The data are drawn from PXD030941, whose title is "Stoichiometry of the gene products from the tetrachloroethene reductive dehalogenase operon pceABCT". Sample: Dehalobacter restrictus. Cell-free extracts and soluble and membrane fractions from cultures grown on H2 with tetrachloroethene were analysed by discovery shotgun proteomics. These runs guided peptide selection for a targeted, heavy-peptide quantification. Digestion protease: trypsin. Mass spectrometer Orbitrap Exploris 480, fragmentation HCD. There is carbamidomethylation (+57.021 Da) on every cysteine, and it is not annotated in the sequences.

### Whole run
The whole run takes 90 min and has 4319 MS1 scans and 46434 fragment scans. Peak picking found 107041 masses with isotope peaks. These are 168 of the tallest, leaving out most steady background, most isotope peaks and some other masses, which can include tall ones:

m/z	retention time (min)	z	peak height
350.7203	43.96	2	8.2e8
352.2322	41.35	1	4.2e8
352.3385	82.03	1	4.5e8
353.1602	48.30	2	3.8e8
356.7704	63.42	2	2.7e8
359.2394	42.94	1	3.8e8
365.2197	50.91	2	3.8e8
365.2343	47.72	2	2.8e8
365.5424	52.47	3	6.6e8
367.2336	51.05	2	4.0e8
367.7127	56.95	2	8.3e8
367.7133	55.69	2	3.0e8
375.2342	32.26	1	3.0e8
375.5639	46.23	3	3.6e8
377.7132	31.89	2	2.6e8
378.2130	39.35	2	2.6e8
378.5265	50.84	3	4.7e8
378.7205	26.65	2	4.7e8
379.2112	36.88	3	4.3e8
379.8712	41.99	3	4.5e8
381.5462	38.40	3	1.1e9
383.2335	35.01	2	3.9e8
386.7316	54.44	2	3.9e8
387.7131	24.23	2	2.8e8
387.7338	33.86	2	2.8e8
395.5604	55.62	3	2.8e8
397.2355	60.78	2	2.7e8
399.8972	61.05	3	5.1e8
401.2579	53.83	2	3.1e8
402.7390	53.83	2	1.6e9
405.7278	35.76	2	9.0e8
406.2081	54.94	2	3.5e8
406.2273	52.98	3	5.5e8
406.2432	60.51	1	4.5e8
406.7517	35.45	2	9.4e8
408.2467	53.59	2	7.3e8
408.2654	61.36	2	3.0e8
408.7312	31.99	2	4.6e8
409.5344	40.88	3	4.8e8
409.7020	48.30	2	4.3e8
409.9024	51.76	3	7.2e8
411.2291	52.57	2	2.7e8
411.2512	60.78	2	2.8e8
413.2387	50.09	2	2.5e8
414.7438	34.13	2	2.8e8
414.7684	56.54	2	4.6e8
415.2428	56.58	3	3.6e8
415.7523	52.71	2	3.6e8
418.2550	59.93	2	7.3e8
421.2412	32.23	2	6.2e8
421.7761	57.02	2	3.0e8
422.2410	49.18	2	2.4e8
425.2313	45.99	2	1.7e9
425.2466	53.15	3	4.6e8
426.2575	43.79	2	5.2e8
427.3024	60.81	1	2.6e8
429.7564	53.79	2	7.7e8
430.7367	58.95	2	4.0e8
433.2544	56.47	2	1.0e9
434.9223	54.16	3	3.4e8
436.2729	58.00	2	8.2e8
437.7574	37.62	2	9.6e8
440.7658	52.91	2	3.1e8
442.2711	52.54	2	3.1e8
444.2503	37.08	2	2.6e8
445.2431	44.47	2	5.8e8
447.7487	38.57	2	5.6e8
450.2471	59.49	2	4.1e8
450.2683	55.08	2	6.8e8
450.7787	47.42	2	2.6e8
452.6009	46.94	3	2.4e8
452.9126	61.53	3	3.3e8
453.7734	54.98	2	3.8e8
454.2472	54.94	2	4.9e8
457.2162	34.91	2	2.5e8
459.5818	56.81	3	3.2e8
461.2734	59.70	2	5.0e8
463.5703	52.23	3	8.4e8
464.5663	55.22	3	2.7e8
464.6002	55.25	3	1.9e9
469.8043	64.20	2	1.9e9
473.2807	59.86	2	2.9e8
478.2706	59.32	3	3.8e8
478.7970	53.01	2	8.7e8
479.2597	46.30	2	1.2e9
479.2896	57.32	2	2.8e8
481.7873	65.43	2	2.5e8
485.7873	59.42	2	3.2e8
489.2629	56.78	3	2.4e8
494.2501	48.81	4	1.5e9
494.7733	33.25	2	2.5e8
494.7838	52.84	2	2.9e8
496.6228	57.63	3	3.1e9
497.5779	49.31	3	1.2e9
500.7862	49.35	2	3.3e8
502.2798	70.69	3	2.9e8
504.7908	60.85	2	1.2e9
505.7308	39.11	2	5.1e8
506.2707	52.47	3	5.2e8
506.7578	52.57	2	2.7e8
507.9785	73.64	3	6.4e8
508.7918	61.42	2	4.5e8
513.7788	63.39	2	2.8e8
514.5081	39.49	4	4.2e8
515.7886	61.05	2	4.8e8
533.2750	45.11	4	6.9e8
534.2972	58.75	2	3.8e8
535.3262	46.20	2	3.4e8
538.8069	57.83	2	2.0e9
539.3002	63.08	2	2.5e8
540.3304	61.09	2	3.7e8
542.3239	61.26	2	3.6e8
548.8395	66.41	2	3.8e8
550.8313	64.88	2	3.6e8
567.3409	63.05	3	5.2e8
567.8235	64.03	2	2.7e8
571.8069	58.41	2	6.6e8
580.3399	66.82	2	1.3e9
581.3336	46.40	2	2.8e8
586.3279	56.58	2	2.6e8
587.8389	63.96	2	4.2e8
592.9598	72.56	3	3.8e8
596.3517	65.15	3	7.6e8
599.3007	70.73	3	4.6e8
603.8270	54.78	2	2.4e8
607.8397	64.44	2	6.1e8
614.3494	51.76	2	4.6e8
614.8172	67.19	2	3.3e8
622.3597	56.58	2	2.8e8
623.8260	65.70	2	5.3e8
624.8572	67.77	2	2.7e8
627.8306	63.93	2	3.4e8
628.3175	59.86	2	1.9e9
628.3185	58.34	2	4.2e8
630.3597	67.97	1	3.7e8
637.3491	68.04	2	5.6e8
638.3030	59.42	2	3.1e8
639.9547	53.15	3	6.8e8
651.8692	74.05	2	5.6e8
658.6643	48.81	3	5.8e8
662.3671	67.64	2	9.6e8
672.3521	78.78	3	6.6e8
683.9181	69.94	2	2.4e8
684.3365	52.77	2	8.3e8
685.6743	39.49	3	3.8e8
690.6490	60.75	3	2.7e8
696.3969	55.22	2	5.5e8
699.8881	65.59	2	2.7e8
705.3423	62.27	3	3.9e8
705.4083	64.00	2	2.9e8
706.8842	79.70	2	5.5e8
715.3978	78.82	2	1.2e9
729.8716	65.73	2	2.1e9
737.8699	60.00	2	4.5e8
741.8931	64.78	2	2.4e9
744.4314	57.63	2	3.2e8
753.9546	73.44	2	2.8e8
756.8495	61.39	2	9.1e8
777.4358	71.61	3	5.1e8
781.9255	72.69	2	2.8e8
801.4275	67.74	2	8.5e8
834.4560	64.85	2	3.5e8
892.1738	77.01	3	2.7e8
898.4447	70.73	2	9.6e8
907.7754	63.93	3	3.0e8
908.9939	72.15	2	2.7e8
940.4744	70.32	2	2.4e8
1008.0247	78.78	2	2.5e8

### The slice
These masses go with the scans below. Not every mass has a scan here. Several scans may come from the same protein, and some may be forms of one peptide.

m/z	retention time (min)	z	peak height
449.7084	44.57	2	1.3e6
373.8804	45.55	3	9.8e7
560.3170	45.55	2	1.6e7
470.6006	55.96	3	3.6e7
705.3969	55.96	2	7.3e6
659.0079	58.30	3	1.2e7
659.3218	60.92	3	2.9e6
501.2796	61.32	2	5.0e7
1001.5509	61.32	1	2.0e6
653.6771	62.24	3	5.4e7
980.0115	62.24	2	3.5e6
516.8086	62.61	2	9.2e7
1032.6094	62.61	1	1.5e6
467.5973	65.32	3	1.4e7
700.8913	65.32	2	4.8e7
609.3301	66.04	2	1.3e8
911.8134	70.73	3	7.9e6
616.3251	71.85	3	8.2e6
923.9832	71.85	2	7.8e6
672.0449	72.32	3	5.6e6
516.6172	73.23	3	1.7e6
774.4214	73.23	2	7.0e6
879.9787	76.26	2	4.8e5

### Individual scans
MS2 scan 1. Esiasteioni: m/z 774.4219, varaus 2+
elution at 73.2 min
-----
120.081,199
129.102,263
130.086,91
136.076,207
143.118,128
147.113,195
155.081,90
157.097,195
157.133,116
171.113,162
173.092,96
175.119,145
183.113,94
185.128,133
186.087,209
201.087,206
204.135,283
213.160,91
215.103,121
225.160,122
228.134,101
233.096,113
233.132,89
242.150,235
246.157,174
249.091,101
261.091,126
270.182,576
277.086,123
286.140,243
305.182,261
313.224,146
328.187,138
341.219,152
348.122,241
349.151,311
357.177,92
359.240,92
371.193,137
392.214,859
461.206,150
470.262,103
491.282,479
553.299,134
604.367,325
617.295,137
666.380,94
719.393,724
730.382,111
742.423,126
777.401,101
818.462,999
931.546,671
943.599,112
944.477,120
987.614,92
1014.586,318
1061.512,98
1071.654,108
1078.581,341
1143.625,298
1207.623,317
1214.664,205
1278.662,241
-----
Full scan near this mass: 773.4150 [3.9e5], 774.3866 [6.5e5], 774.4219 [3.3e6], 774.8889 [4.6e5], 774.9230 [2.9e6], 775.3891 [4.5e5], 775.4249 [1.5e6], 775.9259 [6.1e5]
Assigned peaks: 147.113 y1, 204.135 y2, 305.182 y3, 392.214 y4, 491.282 y5, 604.367 y6, 719.393 y7, 818.462 y8, 931.546 y9, 1078.581 y10, 1207.623 y11, 1278.662 y12, 157.097 b2, 270.182 b3, 341.219 b4, 470.262 b5, 617.295 b6, 730.382 b7, 944.477 b9, 130.086 y1-NH3, 1014.586 y10-CH4SO, 1143.625 y11-CH4SO, 1214.664 y12-CH4SO, 553.299 b6-CH4SO, 666.380 b7-CH4SO, 129.102 a2, 313.224 a4, 742.423 precursor-CH4SO^2+, 143.118 int. GL-CO, 157.133 int. LA-CO, 171.113 int. GL, 173.092 int. AE-CO, 185.128 int. LA, 201.087 int. AE, 213.160 int. IV, 215.103 int. VD, 242.150 int. GLA, 249.091 int. EM(+15.99)-CO, 277.086 int. EM(+15.99), 328.187 int. IVD, 348.122 int. AEM(+15.99), 371.193 int. GLAE, 461.206 int. LAEM(+15.99)
Proposed sequence: VGLAEM(+15.99)IVDIVSTGK - confident, 99%

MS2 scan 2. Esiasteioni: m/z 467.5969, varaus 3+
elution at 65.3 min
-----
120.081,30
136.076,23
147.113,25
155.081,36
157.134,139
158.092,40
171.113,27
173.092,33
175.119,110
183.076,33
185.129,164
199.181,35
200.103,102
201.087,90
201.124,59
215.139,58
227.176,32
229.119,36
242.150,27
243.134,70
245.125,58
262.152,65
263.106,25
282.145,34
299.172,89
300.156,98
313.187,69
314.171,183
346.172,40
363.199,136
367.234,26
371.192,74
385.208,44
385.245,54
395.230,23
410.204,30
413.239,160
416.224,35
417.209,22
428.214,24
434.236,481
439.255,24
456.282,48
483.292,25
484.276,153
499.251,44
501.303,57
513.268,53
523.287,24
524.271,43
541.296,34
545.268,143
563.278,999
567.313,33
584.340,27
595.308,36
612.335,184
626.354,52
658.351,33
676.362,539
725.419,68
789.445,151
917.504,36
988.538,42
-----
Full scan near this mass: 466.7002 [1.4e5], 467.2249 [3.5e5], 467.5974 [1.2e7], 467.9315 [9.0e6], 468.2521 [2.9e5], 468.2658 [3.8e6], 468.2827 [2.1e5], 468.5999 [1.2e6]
Assigned peaks: 175.119 y1, 262.152 y2, 363.199 y3, 434.236 y4, 563.278 y5, 282.145 y5^2+, 676.362 y6, 789.445 y7, 395.230 y7^2+, 917.504 y8, 988.538 y9, 185.129 b2, 314.171 b3, 413.239 b4, 484.276 b5, 612.335 b6, 725.419 b7, 158.092 y1-NH3, 245.125 y2-NH3, 346.172 y3-NH3, 416.224 y4-H2O, 417.209 y4-NH3, 545.268 y5-H2O, 658.351 y6-H2O, 595.308 b6-NH3, 157.134 a2, 385.245 a4, 456.282 a5, 584.340 a6, 155.081 int. AT-H2O, 171.113 int. VA, 173.092 int. AT, 183.076 int. AE-H2O, 199.181 int. IL-CO, 200.103 int. AQ, 201.087 int. AE, 201.124 int. EV-CO, 215.139 int. LE-CO, 227.176 int. IL, 229.119 int. EV, 242.150 int. QI, 243.134 int. LE, 299.172 int. VAQ, 300.156 int. AEV, 313.187 int. AQI, 371.192 int. AEVA, 428.214 int. EVAQ
Proposed sequence: LAEVAQILEATSR - confident, 99%

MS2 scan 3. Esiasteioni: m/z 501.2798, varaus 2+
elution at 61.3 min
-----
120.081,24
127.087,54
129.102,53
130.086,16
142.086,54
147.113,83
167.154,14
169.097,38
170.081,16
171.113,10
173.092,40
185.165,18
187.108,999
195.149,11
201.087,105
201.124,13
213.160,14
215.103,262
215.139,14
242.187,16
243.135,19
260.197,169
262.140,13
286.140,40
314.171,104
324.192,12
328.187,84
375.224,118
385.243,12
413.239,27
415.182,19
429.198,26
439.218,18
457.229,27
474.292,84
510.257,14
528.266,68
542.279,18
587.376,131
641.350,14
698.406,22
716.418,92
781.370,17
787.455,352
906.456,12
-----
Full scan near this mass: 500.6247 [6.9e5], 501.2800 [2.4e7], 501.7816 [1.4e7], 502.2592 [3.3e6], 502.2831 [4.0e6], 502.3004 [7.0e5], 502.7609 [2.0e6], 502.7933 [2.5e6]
Assigned peaks: 147.113 y1, 260.197 y2, 375.224 y3, 474.292 y4, 587.376 y5, 716.418 y6, 787.455 y7, 215.103 b2, 286.140 b3, 415.182 b4, 528.266 b5, 129.102 y1-H2O, 130.086 y1-NH3, 242.187 y2-H2O, 698.406 y6-H2O, 510.257 b5-H2O, 187.108 a2, 171.113 int. VA, 173.092 int. AE-CO, 185.165 int. LV-CO, 201.087 int. AE, 213.160 int. LV, 215.139 int. EL-CO, 243.135 int. EL, 314.171 int. AEL, 328.187 int. LVD, 413.239 int. VAEL, 457.229 int. ELVD
Proposed sequence: DVAELVDLK - confident, 99%

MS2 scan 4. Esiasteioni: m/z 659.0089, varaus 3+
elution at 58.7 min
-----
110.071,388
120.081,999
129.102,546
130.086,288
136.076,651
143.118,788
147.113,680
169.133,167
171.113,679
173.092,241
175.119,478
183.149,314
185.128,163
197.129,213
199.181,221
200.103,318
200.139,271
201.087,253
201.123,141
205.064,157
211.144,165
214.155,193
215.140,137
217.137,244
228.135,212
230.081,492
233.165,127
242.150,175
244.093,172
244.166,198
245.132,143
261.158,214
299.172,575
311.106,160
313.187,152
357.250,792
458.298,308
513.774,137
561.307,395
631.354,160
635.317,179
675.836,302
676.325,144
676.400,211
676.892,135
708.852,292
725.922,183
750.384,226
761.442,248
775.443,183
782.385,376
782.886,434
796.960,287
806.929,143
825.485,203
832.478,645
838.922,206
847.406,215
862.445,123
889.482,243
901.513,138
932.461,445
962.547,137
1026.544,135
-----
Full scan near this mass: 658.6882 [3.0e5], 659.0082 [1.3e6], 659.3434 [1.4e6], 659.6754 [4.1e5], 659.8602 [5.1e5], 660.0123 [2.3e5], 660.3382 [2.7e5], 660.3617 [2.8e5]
Assigned peaks: 147.113 y1, 357.250 y3, 458.298 y4, 889.482 y8, 1026.544 y9, 513.774 y9^2+, 635.317 y11^2+, 708.852 y12^2+, 782.385 y13^2+, 838.922 y14^2+, 171.113 b2, 299.172 b3, 129.102 y1-H2O, 130.086 y1-NH3, 825.485 y8-CH4SO, 962.547 y9-CH4SO, 750.384 y13-CH4SO^2+, 806.929 y14-CH4SO^2+, 932.461 b8-NH3, 143.118 a2, 313.187 int. AQL, 110.071 imm. H, 120.081 imm. F, 782.886 y13^2+ 13C
Proposed sequence: VAQLFFNEHGM(+15.99)QVTPIK - confident, 99%

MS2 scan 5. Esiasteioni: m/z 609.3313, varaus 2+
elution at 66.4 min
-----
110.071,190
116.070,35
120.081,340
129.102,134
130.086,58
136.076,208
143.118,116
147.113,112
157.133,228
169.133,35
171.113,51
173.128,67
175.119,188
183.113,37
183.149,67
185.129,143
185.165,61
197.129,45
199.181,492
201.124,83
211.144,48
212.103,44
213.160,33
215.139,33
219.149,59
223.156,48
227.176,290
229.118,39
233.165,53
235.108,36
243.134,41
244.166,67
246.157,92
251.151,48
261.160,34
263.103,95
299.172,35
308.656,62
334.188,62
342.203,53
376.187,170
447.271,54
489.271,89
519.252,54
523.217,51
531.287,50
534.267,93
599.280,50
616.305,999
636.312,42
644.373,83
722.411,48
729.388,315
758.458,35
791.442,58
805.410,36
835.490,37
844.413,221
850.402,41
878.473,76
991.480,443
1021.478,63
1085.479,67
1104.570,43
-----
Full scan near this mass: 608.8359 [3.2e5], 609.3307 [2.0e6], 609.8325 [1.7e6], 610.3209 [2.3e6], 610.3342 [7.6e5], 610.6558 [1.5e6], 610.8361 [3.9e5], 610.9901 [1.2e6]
Assigned peaks: 175.119 y1, 246.157 y2, 519.252 y5, 616.305 y6, 308.656 y6^2+, 729.388 y7, 844.413 y8, 991.480 y9, 1104.570 y10, 227.176 b2, 489.271 b4, 599.280 y6-NH3, 199.181 a2, 183.149 int. LP-CO, 201.124 int. DL-CO, 211.144 int. LP, 229.118 int. DL, 233.165 int. LF-CO, 235.108 int. FD-CO, 261.160 int. LF, 263.103 int. FD, 376.187 int. LFD, 120.081 imm. F
Proposed sequence: LLFDLPGSEAR - confident, 99%

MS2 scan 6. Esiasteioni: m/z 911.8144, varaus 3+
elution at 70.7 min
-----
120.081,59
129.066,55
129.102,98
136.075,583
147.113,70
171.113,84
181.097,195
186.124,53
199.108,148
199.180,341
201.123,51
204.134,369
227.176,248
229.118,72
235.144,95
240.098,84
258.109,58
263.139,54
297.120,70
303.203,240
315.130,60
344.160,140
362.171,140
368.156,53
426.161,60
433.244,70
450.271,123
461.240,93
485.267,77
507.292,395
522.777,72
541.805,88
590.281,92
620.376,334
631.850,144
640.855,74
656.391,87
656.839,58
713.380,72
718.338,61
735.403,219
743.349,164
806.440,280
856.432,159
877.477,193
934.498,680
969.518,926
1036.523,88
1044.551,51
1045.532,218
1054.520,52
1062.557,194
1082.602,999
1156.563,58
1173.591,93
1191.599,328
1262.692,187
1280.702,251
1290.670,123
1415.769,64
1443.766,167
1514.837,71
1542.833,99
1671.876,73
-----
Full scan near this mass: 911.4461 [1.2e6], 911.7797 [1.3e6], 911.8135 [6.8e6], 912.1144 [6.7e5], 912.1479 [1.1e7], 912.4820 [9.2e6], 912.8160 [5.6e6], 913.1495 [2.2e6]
Assigned peaks: 147.113 y1, 204.134 y2, 303.203 y3, 450.271 y4, 507.292 y5, 620.376 y6, 735.403 y7, 806.440 y8, 877.477 y9, 934.498 y10, 1062.557 y11, 1191.599 y12, 1290.670 y13, 227.176 b2, 656.391 b5, 969.518 b8, 485.267 b8^2+, 1082.602 b9, 541.805 b9^2+, 1280.702 b11, 640.855 b11^2+, 1443.766 b12, 1542.833 b13, 1671.876 b14, 129.102 y1-H2O, 186.124 y2-H2O, 433.244 y4-NH3, 1044.551 y11-H2O, 1045.532 y11-NH3, 522.777 y11-H2O^2+, 1173.591 y12-H2O, 1262.692 b11-H2O, 631.850 b11-H2O^2+, 713.380 b12-H2O^2+, 199.180 a2, 1415.769 a12, 1514.837 a13, 129.066 int. GA, 171.113 int. IG, 181.097 int. PT-H2O, 199.108 int. PT, 201.123 int. DI-CO, 229.118 int. DI, 235.144 int. YV-CO, 240.098 int. EQ-H2O, 258.109 int. EQ, 263.139 int. YV, 297.120 int. EQG-H2O, 315.130 int. EQG, 344.160 int. PTY-H2O, 362.171 int. PTY, 461.240 int. PTYV, 590.281 int. PTYVE, 718.338 int. PTYVEQ, 120.081 imm. F, 136.075 imm. Y
Proposed sequence: IIICRPTDIPTYVEQGAADIGFVGK - confident, 99%

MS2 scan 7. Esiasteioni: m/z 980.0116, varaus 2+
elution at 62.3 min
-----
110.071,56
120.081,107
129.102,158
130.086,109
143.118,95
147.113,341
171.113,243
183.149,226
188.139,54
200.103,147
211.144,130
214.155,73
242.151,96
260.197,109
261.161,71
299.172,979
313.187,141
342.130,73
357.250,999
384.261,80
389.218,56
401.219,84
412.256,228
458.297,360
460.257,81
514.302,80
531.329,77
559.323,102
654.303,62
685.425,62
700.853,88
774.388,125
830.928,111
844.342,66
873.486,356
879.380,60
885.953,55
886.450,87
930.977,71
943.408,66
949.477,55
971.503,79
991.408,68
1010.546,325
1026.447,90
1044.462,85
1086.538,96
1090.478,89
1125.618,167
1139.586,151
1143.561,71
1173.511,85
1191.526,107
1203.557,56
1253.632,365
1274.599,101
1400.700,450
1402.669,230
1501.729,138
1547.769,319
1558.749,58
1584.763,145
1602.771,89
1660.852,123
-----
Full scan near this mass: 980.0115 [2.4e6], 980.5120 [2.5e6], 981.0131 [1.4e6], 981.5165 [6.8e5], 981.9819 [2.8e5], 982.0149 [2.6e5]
Against scan 4, the neutral mass is about 16.00 Da lighter. The peaks in common include scan 4's b2, b3, y1, y3 and y4. Moved by the same mass, divided by the ion's charge: scan 4's y8 to 873.486, y9 to 1010.546, y12^2+ to 700.853, y13^2+ to 774.388, y14^2+ to 830.928.
Assigned peaks: 147.113 y1, 260.197 y2, 357.250 y3, 458.297 y4, 685.425 y6, 873.486 y8, 1010.546 y9, 1139.586 y10, 1253.632 y11, 1400.700 y12, 700.853 y12^2+, 1547.769 y13, 774.388 y13^2+, 1660.852 y14, 830.928 y14^2+, 171.113 b2, 299.172 b3, 412.256 b4, 559.323 b5, 949.477 b8, 1086.538 b9, 1143.561 b10, 1274.599 b11, 1402.669 b12, 1501.729 b13, 1602.771 b14, 129.102 y1-H2O, 130.086 y1-NH3, 885.953 y15-H2O^2+, 886.450 y15-NH3^2+, 1584.763 b14-H2O, 143.118 a2, 384.261 a4, 531.329 a5, 971.503 precursor-NH3^2+, 183.149 int. PI-CO, 200.103 int. AQ, 211.144 int. PI, 214.155 int. QL-CO, 242.151 int. QL, 261.161 int. LF, 313.187 int. AQL, 389.218 int. QLF, 460.257 int. AQLF, 110.071 imm. H, 120.081 imm. F
Proposed sequence: VAQLFFNEHGMQVTPIK - confident, 99%

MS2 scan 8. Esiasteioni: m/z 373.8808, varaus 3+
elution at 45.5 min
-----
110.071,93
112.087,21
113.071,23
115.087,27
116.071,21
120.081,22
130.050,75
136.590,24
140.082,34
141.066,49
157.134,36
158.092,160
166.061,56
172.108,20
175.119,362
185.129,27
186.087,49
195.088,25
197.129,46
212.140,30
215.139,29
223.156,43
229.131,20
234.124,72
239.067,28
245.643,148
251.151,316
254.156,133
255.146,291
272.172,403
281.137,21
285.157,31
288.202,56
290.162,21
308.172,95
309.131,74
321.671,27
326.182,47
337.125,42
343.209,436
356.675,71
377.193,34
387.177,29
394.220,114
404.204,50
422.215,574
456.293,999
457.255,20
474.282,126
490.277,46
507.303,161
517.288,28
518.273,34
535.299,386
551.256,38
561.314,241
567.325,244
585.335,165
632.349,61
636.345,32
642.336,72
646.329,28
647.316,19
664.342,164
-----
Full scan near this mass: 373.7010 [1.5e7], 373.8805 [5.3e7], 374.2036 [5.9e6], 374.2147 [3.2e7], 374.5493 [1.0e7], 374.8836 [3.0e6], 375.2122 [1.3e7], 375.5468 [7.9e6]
Assigned peaks: 175.119 y1, 272.172 y2, 136.590 y2^2+, 343.209 y3, 172.108 y3^2+, 456.293 y4, 585.335 y5, 251.151 b2, 308.172 b3, 422.215 b4, 535.299 b5, 664.342 b6, 158.092 y1-NH3, 255.146 y2-NH3, 326.182 y3-NH3, 567.325 y5-H2O, 290.162 b3-H2O, 404.204 b4-H2O, 517.288 b5-H2O, 518.273 b5-NH3, 646.329 b6-H2O, 647.316 b6-NH3, 223.156 a2, 394.220 a4, 507.303 a5, 636.345 a6, 157.134 int. LA-CO, 185.129 int. LA, 195.088 int. HG, 285.157 int. GNI, 309.131 int. HGN, 110.071 imm. H, 112.087 imm. R-NH3
Proposed sequence: LHGNIELAPR - confident, 99%

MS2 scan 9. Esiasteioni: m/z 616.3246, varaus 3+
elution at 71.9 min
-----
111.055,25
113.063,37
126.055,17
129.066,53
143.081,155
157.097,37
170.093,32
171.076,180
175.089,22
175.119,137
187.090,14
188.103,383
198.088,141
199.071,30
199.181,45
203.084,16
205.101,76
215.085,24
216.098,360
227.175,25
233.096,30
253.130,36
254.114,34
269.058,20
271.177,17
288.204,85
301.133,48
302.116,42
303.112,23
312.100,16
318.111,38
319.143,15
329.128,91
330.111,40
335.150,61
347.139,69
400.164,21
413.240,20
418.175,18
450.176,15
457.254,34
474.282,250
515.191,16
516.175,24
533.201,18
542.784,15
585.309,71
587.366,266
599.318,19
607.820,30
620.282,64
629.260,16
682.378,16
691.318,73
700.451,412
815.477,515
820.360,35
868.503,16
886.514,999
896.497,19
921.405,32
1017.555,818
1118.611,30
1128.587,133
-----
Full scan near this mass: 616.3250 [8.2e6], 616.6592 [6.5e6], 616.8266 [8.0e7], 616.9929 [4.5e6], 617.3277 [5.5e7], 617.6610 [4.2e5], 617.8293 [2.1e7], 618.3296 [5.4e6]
Assigned peaks: 175.119 y1, 335.150 y2, 450.176 y3, 620.282 y5, 691.318 y6, 820.360 y7, 921.405 y8, 227.175 b2, 682.378 b7-H2O, 199.181 a2
Proposed sequence: LLTDSVALLTEAGLDCR - fairly confident, 90%
Likely co-fragmented peptide: NTMADLLWLR, charge 2, m/z 616.83; its peaks: 216.098 b2, 288.204 y2, 347.139 b3, 418.175 b4, 474.282 y3, 533.201 b5, 587.366 y4, 700.451 y5, 815.477 y6, 886.514 y7, 1017.555 y8

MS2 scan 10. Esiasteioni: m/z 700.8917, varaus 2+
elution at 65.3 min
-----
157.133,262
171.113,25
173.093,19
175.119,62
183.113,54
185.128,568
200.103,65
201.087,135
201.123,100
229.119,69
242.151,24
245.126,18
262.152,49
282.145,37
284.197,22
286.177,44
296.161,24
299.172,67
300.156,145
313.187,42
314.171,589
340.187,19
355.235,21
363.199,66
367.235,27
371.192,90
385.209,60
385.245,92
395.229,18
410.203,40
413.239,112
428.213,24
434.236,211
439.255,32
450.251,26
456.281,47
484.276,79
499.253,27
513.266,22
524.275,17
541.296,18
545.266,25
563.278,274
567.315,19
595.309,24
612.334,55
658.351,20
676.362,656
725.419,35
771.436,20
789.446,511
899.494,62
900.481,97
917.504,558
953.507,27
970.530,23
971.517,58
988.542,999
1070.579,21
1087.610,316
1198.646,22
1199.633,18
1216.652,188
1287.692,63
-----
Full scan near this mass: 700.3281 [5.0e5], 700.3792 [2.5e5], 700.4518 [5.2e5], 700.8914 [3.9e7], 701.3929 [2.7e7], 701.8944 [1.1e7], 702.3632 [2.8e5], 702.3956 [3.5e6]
Same neutral mass as scan 2, in a different charge state and at about the same time. Shared peaks include that scan's y3, y4, y5, y6, y7, y7^2+, y8 and y9.
Assigned peaks: 175.119 y1, 262.152 y2, 363.199 y3, 434.236 y4, 563.278 y5, 676.362 y6, 789.446 y7, 395.229 y7^2+, 917.504 y8, 988.542 y9, 1087.610 y10, 1216.652 y11, 1287.692 y12, 185.128 b2, 314.171 b3, 413.239 b4, 484.276 b5, 612.334 b6, 725.419 b7, 245.126 y2-NH3, 545.266 y5-H2O, 658.351 y6-H2O, 771.436 y7-H2O, 899.494 y8-H2O, 900.481 y8-NH3, 450.251 y8-H2O^2+, 970.530 y9-H2O, 971.517 y9-NH3, 1070.579 y10-NH3, 1198.646 y11-H2O, 1199.633 y11-NH3, 296.161 b3-H2O, 595.309 b6-NH3, 157.133 a2, 286.177 a3, 385.245 a4, 456.281 a5, 171.113 int. VA, 173.093 int. AT, 200.103 int. AQ, 201.087 int. AE, 201.123 int. EV-CO, 229.119 int. EV, 242.151 int. QI, 282.145 int. AEV-H2O, 299.172 int. VAQ, 300.156 int. AEV, 313.187 int. AQI, 355.235 int. QIL, 371.192 int. AEVA, 428.213 int. EVAQ
Proposed sequence: LAEVAQILEATSR - confident, 99%

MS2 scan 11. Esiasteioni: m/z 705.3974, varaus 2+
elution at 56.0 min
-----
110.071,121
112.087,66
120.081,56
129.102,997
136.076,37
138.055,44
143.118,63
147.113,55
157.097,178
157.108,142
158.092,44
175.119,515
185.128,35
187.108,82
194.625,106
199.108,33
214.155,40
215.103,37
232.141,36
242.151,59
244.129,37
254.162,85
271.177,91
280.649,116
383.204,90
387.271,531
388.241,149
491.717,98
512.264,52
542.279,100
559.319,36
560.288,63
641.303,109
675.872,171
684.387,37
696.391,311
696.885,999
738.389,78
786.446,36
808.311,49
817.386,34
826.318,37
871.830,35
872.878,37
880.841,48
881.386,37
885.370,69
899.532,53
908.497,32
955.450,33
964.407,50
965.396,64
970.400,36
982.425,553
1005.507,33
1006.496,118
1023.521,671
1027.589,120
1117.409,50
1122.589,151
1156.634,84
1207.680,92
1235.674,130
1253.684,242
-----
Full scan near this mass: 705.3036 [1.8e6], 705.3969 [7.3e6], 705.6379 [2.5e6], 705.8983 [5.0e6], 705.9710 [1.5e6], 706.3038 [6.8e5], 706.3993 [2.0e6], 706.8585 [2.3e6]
Assigned peaks: 175.119 y1, 387.271 y3, 559.319 y5, 786.446 y7, 899.532 y8, 1027.589 y9, 1156.634 y10, 1253.684 y11, 254.162 b2, 383.204 b3, 738.389 b6, 908.497 b8, 1023.521 b9, 512.264 b9^2+, 1122.589 b10, 1235.674 b11, 157.108 y1-H2O, 158.092 y1-NH3, 271.177 y2-NH3, 1005.507 b9-H2O, 1006.496 b9-NH3, 1207.680 a11, 696.391 precursor-H2O^2+, 696.885 precursor-NH3^2+, 187.108 int. DV-CO, 214.155 int. QI-CO, 215.103 int. DV, 242.151 int. QI, 112.087 imm. R-NH3
Proposed sequence: RPEQINIGDVIR - confident, 99%

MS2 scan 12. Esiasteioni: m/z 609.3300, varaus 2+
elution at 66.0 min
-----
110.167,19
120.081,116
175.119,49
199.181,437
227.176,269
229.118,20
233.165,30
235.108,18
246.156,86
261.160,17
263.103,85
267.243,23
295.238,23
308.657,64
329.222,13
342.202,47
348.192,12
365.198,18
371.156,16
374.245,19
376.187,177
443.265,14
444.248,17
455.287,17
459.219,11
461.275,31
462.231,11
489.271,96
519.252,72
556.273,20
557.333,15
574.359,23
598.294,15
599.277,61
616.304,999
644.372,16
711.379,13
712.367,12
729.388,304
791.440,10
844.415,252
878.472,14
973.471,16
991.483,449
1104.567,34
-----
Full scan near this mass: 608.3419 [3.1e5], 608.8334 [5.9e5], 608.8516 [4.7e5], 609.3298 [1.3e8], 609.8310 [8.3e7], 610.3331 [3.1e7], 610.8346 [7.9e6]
The same precursor as scan 5 and at about the same time. Recurring here: scan 5's y2, y5, y6, y6^2+, y7, y8, y9 and y10.
Assigned peaks: 175.119 y1, 246.156 y2, 462.231 y4, 519.252 y5, 616.304 y6, 308.657 y6^2+, 729.388 y7, 365.198 y7^2+, 844.415 y8, 991.483 y9, 1104.567 y10, 227.176 b2, 374.245 b3, 489.271 b4, 598.294 y6-H2O, 599.277 y6-NH3, 711.379 y7-H2O, 712.367 y7-NH3, 973.471 y9-H2O, 199.181 a2, 461.275 a4, 229.118 int. DL, 233.165 int. LF-CO, 235.108 int. FD-CO, 261.160 int. LF, 263.103 int. FD, 371.156 int. PGSE, 376.187 int. LFD, 120.081 imm. F
Proposed sequence: LLFDLPGSEAR - confident, 99%

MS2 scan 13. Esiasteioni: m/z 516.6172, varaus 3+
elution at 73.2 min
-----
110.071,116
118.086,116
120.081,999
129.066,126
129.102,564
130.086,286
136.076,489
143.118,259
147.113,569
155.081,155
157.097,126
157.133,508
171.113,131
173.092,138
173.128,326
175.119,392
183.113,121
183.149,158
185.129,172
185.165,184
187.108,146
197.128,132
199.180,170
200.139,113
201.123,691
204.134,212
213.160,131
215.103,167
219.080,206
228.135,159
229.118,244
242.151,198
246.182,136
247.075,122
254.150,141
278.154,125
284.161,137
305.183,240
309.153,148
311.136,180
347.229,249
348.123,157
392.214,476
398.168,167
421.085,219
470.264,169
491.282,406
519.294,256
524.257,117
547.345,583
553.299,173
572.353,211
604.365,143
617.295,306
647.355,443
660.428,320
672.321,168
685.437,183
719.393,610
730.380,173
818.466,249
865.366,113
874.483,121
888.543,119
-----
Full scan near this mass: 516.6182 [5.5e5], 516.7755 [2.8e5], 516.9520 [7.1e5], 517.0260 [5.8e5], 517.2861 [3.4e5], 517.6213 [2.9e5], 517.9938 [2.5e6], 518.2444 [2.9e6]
Same neutral mass as scan 1, at another charge and at about the same time. Shared peaks include scan 1's y1, y2, y3, y4, y5, y6, y7 and y8.
Assigned peaks: 147.113 y1, 204.134 y2, 305.183 y3, 392.214 y4, 491.282 y5, 604.365 y6, 719.393 y7, 818.466 y8, 157.097 b2, 470.264 b5, 617.295 b6, 730.380 b7, 130.086 y1-NH3, 187.108 y2-NH3, 553.299 b6-CH4SO, 129.102 a2, 242.151 int. GLA, 348.123 int. AEM(+15.99)
Proposed sequence: VGLAEM(+15.99)IVDIVSTGK - confident, 99%

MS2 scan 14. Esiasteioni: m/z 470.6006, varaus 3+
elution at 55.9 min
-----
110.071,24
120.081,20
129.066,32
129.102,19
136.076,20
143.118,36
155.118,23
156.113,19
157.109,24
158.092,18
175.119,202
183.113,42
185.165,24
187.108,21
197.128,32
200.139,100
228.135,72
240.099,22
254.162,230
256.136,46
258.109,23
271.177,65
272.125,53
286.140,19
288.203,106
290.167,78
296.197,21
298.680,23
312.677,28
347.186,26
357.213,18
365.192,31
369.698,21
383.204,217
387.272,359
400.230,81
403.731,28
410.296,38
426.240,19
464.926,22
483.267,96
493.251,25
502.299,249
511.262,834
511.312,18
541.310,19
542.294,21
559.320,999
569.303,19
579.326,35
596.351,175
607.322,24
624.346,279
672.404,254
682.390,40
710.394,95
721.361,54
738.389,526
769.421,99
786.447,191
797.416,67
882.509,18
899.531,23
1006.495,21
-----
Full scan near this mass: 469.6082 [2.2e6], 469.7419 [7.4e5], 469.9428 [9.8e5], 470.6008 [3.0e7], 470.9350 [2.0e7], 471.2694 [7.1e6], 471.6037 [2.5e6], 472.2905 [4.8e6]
Same neutral mass as scan 11, at another charge and at about the same time. Recurring here: scan 11's b2, b3, b6, y1, y3, y5, y7 and y8.
Assigned peaks: 175.119 y1, 288.203 y2, 387.272 y3, 502.299 y4, 559.320 y5, 672.404 y6, 786.447 y7, 899.531 y8, 254.162 b2, 383.204 b3, 511.262 b4, 256.136 b4^2+, 624.346 b5, 312.677 b5^2+, 738.389 b6, 369.698 b6^2+, 426.240 b7^2+, 157.109 y1-H2O, 158.092 y1-NH3, 271.177 y2-NH3, 541.310 y5-H2O, 542.294 y5-NH3, 769.421 y7-NH3, 882.509 y8-NH3, 365.192 b3-H2O, 493.251 b4-H2O, 607.322 b5-NH3, 721.361 b6-NH3, 1006.495 b9-NH3, 483.267 a4, 596.351 a5, 710.394 a6, 464.926 precursor-NH3^3+, 200.139 int. IN-CO, 228.135 int. IN, 240.099 int. EQ-H2O, 258.109 int. EQ, 272.125 int. GDV, 286.140 int. IGD
Proposed sequence: RPEQINIGDVIR - confident, 99%

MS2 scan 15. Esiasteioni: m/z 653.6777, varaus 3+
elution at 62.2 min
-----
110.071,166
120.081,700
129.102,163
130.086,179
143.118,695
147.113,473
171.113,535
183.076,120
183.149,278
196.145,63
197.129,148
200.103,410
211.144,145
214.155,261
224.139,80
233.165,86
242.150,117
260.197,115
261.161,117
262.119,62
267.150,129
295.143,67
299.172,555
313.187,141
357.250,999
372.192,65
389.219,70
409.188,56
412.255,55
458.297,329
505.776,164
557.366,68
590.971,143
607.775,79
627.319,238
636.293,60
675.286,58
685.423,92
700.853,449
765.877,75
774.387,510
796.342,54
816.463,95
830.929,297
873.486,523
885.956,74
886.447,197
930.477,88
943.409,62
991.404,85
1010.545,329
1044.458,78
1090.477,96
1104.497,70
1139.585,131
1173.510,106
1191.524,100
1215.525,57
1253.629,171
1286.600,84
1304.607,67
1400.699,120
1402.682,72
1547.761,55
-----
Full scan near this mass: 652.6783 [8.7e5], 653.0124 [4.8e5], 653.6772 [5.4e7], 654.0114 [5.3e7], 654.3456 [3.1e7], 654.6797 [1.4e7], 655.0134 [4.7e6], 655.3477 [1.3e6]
The same neutral mass as scan 7, at another charge and at about the same time. The peaks in common include that scan's y9, y10, y11, y12, y12^2+, y13, y13^2+ and y14^2+.
Assigned peaks: 147.113 y1, 260.197 y2, 357.250 y3, 458.297 y4, 557.366 y5, 685.423 y6, 816.463 y7, 873.486 y8, 1010.545 y9, 505.776 y9^2+, 1139.585 y10, 1253.629 y11, 627.319 y11^2+, 1400.699 y12, 700.853 y12^2+, 1547.761 y13, 774.387 y13^2+, 830.929 y14^2+, 930.477 y16^2+, 171.113 b2, 299.172 b3, 412.255 b4, 129.102 y1-H2O, 130.086 y1-NH3, 765.877 y13-NH3^2+, 885.956 y15-H2O^2+, 886.447 y15-NH3^2+, 143.118 a2, 183.149 int. PI-CO, 200.103 int. AQ, 211.144 int. PI, 214.155 int. QL-CO, 233.165 int. LF-CO, 242.150 int. QL, 261.161 int. LF, 262.119 int. FN, 267.150 int. FF-CO, 295.143 int. FF, 313.187 int. AQL, 389.219 int. QLF, 409.188 int. FFN, 110.071 imm. H, 120.081 imm. F
Proposed sequence: VAQLFFNEHGMQVTPIK - confident, 99%

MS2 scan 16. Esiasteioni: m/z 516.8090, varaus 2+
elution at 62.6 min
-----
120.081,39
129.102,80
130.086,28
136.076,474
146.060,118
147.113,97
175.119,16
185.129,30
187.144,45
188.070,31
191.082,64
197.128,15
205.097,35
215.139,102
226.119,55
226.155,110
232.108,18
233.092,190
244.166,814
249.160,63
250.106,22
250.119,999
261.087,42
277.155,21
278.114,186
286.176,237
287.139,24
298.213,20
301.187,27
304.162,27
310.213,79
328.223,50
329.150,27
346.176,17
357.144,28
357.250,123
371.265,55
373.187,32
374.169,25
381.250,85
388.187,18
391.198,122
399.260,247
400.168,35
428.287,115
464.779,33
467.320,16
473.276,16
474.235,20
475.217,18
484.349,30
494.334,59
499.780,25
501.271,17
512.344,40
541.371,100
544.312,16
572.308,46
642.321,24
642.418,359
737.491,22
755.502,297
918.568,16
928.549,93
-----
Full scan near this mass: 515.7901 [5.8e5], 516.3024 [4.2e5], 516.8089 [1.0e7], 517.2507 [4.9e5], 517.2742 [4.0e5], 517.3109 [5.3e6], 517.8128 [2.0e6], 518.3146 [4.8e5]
Assigned peaks: 147.113 y1, 244.166 y2, 357.250 y3, 428.287 y4, 541.371 y5, 642.418 y6, 755.502 y7, 918.568 y8, 278.114 b2, 391.198 b3, 129.102 y1-H2O, 130.086 y1-NH3, 226.155 y2-H2O, 737.491 y7-H2O, 261.087 b2-NH3, 373.187 b3-H2O, 374.169 b3-NH3, 474.235 b4-H2O, 475.217 b4-NH3, 250.119 a2, 185.129 int. IA, 187.144 int. LT-CO, 197.128 int. LT-H2O, 215.139 int. LT, 249.160 int. YL-CO, 277.155 int. YL, 286.176 int. TIA, 298.213 int. IAL, 310.213 int. LTI-H2O, 328.223 int. LTI, 399.260 int. LTIA, 136.076 imm. Y
Proposed sequence: NYLTIALPK - confident, 99%

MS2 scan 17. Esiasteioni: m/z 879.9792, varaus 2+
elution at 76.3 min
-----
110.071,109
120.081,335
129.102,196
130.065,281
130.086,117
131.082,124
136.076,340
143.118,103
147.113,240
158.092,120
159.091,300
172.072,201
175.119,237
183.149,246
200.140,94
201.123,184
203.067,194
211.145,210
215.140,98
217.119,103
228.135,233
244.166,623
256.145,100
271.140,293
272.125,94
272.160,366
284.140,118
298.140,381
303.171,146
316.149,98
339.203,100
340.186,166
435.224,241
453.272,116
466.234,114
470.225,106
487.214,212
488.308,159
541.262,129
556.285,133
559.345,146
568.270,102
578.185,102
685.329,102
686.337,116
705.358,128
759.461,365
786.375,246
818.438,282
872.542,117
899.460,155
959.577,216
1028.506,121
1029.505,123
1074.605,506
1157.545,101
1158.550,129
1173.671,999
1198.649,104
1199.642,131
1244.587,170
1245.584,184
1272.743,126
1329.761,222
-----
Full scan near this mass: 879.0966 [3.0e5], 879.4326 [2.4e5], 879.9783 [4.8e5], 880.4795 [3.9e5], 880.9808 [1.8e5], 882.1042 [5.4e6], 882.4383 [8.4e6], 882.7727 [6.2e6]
Assigned peaks: 147.113 y1, 488.308 y4, 559.345 y5, 759.461 y7, 872.542 y8, 959.577 y9, 1074.605 y10, 1173.671 y11, 1272.743 y12, 1329.761 y13, 203.067 b2, 316.149 b3, 487.214 b5, 129.102 y1-H2O, 130.086 y1-NH3, 298.140 b3-H2O, 568.270 b6-H2O, 271.140 int. NGV, 272.160 int. SLA
Proposed sequence: DSINGVVDSISLADLLK - confident, 99%

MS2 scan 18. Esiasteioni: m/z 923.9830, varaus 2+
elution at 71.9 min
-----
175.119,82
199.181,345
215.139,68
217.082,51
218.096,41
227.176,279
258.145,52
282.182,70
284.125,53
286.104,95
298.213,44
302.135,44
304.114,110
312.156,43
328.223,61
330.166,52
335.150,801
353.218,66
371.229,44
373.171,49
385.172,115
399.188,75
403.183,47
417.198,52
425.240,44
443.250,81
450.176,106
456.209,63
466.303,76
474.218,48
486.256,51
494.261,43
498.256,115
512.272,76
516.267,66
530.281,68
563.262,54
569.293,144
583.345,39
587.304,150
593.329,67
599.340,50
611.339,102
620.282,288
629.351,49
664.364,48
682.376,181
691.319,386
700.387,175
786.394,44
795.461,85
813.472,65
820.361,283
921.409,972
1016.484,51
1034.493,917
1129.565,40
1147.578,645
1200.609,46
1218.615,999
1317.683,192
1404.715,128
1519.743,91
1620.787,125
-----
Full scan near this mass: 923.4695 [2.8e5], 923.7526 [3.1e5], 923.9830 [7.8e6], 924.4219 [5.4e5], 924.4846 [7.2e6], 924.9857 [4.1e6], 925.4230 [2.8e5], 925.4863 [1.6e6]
Same neutral mass as scan 9, in a different charge state and at about the same time. Shared peaks include that scan's b2, y1, y2, y3, y5, y6, y7 and y8.
Assigned peaks: 175.119 y1, 335.150 y2, 450.176 y3, 563.262 y4, 620.282 y5, 691.319 y6, 820.361 y7, 921.409 y8, 1034.493 y9, 1147.578 y10, 1218.615 y11, 1317.683 y12, 1404.715 y13, 1519.743 y14, 1620.787 y15, 227.176 b2, 328.223 b3, 443.250 b4, 530.281 b5, 629.351 b6, 700.387 b7, 813.472 b8, 1016.484 y9-H2O, 1129.565 y10-H2O, 1200.609 y11-H2O, 425.240 b4-H2O, 512.272 b5-H2O, 611.339 b6-H2O, 682.376 b7-H2O, 795.461 b8-H2O, 199.181 a2, 215.139 int. LT, 217.082 int. TD, 258.145 int. SVA, 284.125 int. DSV-H2O, 286.104 int. TDS-H2O, 298.213 int. ALL, 302.135 int. DSV, 304.114 int. TDS, 312.156 int. LTD-H2O, 330.166 int. LTD, 371.229 int. SVAL, 373.171 int. DSVA, 403.183 int. TDSV, 417.198 int. LTDS
Proposed sequence: LLTDSVALLTEAGLDCR - confident, 99%

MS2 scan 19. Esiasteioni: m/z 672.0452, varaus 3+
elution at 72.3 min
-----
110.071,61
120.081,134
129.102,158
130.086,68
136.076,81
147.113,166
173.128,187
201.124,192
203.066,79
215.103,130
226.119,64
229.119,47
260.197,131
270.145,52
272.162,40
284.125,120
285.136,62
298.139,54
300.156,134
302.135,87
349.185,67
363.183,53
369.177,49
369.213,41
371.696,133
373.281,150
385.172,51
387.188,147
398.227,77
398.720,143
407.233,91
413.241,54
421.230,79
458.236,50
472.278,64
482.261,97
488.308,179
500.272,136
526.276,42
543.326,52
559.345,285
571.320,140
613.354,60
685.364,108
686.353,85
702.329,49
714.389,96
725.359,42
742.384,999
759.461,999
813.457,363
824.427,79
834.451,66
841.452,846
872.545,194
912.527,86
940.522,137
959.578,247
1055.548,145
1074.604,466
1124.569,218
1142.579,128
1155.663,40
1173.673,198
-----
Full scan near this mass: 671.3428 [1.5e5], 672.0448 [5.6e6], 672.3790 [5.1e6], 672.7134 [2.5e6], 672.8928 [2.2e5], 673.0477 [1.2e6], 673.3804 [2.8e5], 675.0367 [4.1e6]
Against scan 17, the neutral mass is about 255.17 Da heavier. The peaks in common include that scan's y1, y4, y5, y7, y8, y9, y10 and y11. Moved by the same mass: scan 17's b2 to 458.236 (b4 here), b3 to 571.320 (b5 here), b5 to 742.384 (b7 here).
Assigned peaks: 147.113 y1, 260.197 y2, 373.281 y3, 488.308 y4, 559.345 y5, 759.461 y7, 872.545 y8, 959.578 y9, 1074.604 y10, 1173.673 y11, 458.236 b4, 571.320 b5, 685.364 b6, 742.384 b7, 371.696 b7^2+, 841.452 b8, 421.230 b8^2+, 940.522 b9, 1055.548 b10, 1142.579 b11, 129.102 y1-H2O, 130.086 y1-NH3, 1155.663 y11-H2O, 813.457 y16-H2O^2+, 120.081 b2-NH3^2+, 725.359 b7-NH3, 363.183 b7-NH3^2+, 824.427 b8-NH3, 1124.569 b11-H2O, 543.326 a5, 714.389 a7, 912.527 a9, 173.128 int. SI-CO, 201.124 int. SI, 203.066 int. DS, 215.103 int. VD, 229.119 int. DL, 272.162 int. SLA, 284.125 int. VDS-H2O, 300.156 int. LAD, 302.135 int. VDS, 387.188 int. SLAD, 413.241 int. LADL
Proposed sequence: VRDSINGVVDSISLADLLK - confident, 99%

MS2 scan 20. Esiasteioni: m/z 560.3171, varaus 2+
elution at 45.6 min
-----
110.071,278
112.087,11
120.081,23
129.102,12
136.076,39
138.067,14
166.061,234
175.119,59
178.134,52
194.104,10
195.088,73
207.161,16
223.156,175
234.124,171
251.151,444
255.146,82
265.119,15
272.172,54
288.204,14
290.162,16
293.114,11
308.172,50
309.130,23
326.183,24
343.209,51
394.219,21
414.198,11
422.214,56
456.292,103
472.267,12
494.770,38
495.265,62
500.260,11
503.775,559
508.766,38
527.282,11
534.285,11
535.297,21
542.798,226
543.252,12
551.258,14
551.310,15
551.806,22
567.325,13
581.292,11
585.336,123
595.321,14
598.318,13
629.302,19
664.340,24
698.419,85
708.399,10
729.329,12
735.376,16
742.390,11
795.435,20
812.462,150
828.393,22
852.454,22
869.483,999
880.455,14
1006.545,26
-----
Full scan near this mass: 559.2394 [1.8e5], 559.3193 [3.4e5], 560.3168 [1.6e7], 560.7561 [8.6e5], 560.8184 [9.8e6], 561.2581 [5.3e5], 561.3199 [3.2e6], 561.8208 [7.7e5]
The same neutral mass as scan 8, in a different charge state and at about the same time. Recurring here: scan 8's b4, b5, b6, y1, y2, y3, y4 and y5.
Assigned peaks: 175.119 y1, 272.172 y2, 343.209 y3, 456.292 y4, 585.336 y5, 698.419 y6, 812.462 y7, 869.483 y8, 1006.545 y9, 503.775 y9^2+, 251.151 b2, 308.172 b3, 422.214 b4, 535.297 b5, 664.340 b6, 255.146 y2-NH3, 326.183 y3-NH3, 567.325 y5-H2O, 795.435 y7-NH3, 852.454 y8-NH3, 494.770 y9-H2O^2+, 495.265 y9-NH3^2+, 290.162 b3-H2O, 223.156 a2, 394.219 a4, 551.310 precursor-H2O^2+, 551.806 precursor-NH3^2+, 195.088 int. HG, 309.130 int. HGN, 414.198 int. GNIE, 110.071 imm. H, 112.087 imm. R-NH3
Proposed sequence: LHGNIELAPR - confident, 99%

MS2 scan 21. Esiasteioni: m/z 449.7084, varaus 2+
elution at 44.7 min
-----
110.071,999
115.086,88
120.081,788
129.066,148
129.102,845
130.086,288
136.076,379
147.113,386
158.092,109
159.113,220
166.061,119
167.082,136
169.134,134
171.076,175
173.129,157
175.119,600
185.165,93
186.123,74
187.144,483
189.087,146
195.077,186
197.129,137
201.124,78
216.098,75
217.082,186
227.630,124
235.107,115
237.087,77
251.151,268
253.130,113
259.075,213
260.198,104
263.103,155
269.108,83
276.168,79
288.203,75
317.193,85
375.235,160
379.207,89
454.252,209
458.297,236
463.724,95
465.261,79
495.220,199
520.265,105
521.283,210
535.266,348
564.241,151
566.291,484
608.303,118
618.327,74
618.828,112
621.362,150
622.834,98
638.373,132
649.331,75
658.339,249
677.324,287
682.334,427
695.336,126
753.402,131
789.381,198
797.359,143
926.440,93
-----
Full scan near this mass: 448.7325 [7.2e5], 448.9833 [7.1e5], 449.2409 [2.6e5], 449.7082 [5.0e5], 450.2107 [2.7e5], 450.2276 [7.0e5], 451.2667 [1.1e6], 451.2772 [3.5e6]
Assigned peaks: 175.119 y1, 276.168 y2, 375.235 y3, 535.266 y4, 682.334 y5, 797.359 y6, 217.082 b2, 158.092 y1-NH3, 189.087 a2, 120.081 imm. F
Proposed sequence: TDFCVTR - confident, 99%
Likely co-fragmented peptide: NEQGKPVLHMHAAFGR, charge 4, m/z 448.73; its peaks: 379.207 y3, 521.283 y5, 658.339 y6, 789.381 y7, 926.440 y8

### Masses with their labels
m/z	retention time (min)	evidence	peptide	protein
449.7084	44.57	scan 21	TDFCVTR	Rrf2 family transcriptional regulator (A0A857DI00)
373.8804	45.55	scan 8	LHGNIELAPR	hisG
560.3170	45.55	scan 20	LHGNIELAPR	hisG
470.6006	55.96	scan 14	RPEQINIGDVIR	Rrf2 family transcriptional regulator (A0A857DI00)
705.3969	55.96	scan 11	RPEQINIGDVIR	Rrf2 family transcriptional regulator (A0A857DI00)
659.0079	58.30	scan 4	VAQLFFNEHGM(+15.99)QVTPIK	hisG
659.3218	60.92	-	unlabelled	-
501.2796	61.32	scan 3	DVAELVDLK	hisG
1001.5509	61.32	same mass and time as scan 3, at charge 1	DVAELVDLK	hisG
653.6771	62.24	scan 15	VAQLFFNEHGMQVTPIK	hisG
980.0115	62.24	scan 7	VAQLFFNEHGMQVTPIK	hisG
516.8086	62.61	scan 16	NYLTIALPK	hisG
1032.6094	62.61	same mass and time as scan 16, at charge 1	NYLTIALPK	hisG
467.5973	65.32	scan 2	LAEVAQILEATSR	hisG
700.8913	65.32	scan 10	LAEVAQILEATSR	hisG
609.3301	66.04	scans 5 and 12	LLFDLPGSEAR	hisG
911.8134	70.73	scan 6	IIICRPTDIPTYVEQGAADIGFVGK	hisG
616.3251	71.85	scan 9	LLTDSVALLTEAGLDCR	hisG
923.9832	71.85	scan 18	LLTDSVALLTEAGLDCR	hisG
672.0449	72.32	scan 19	VRDSINGVVDSISLADLLK	Rrf2 family transcriptional regulator (A0A857DI00)
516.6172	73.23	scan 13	VGLAEM(+15.99)IVDIVSTGK	hisG
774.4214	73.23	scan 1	VGLAEM(+15.99)IVDIVSTGK	hisG
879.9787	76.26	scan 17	DSINGVVDSISLADLLK	Rrf2 family transcriptional regulator (A0A857DI00)

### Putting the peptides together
- Scans 1, 2, 3, 4, 5, 6, 7, 8, 9, 10, 12, 13, 15, 16, 18 and 20: 9 peptides of ATP phosphoribosyltransferase (hisG, A0A857DLY6). These scans cover residues 4-12, 15-31, 40-75, 84-92, 133-174 and 181-193 of its 220 residues.
- Scans 11, 14, 17, 19 and 21: 4 peptides of Rrf2 family transcriptional regulator (GQ588_06635, A0A857DI00). These scans cover residues 70-81, 104-110 and 116-134 of its 147 residues.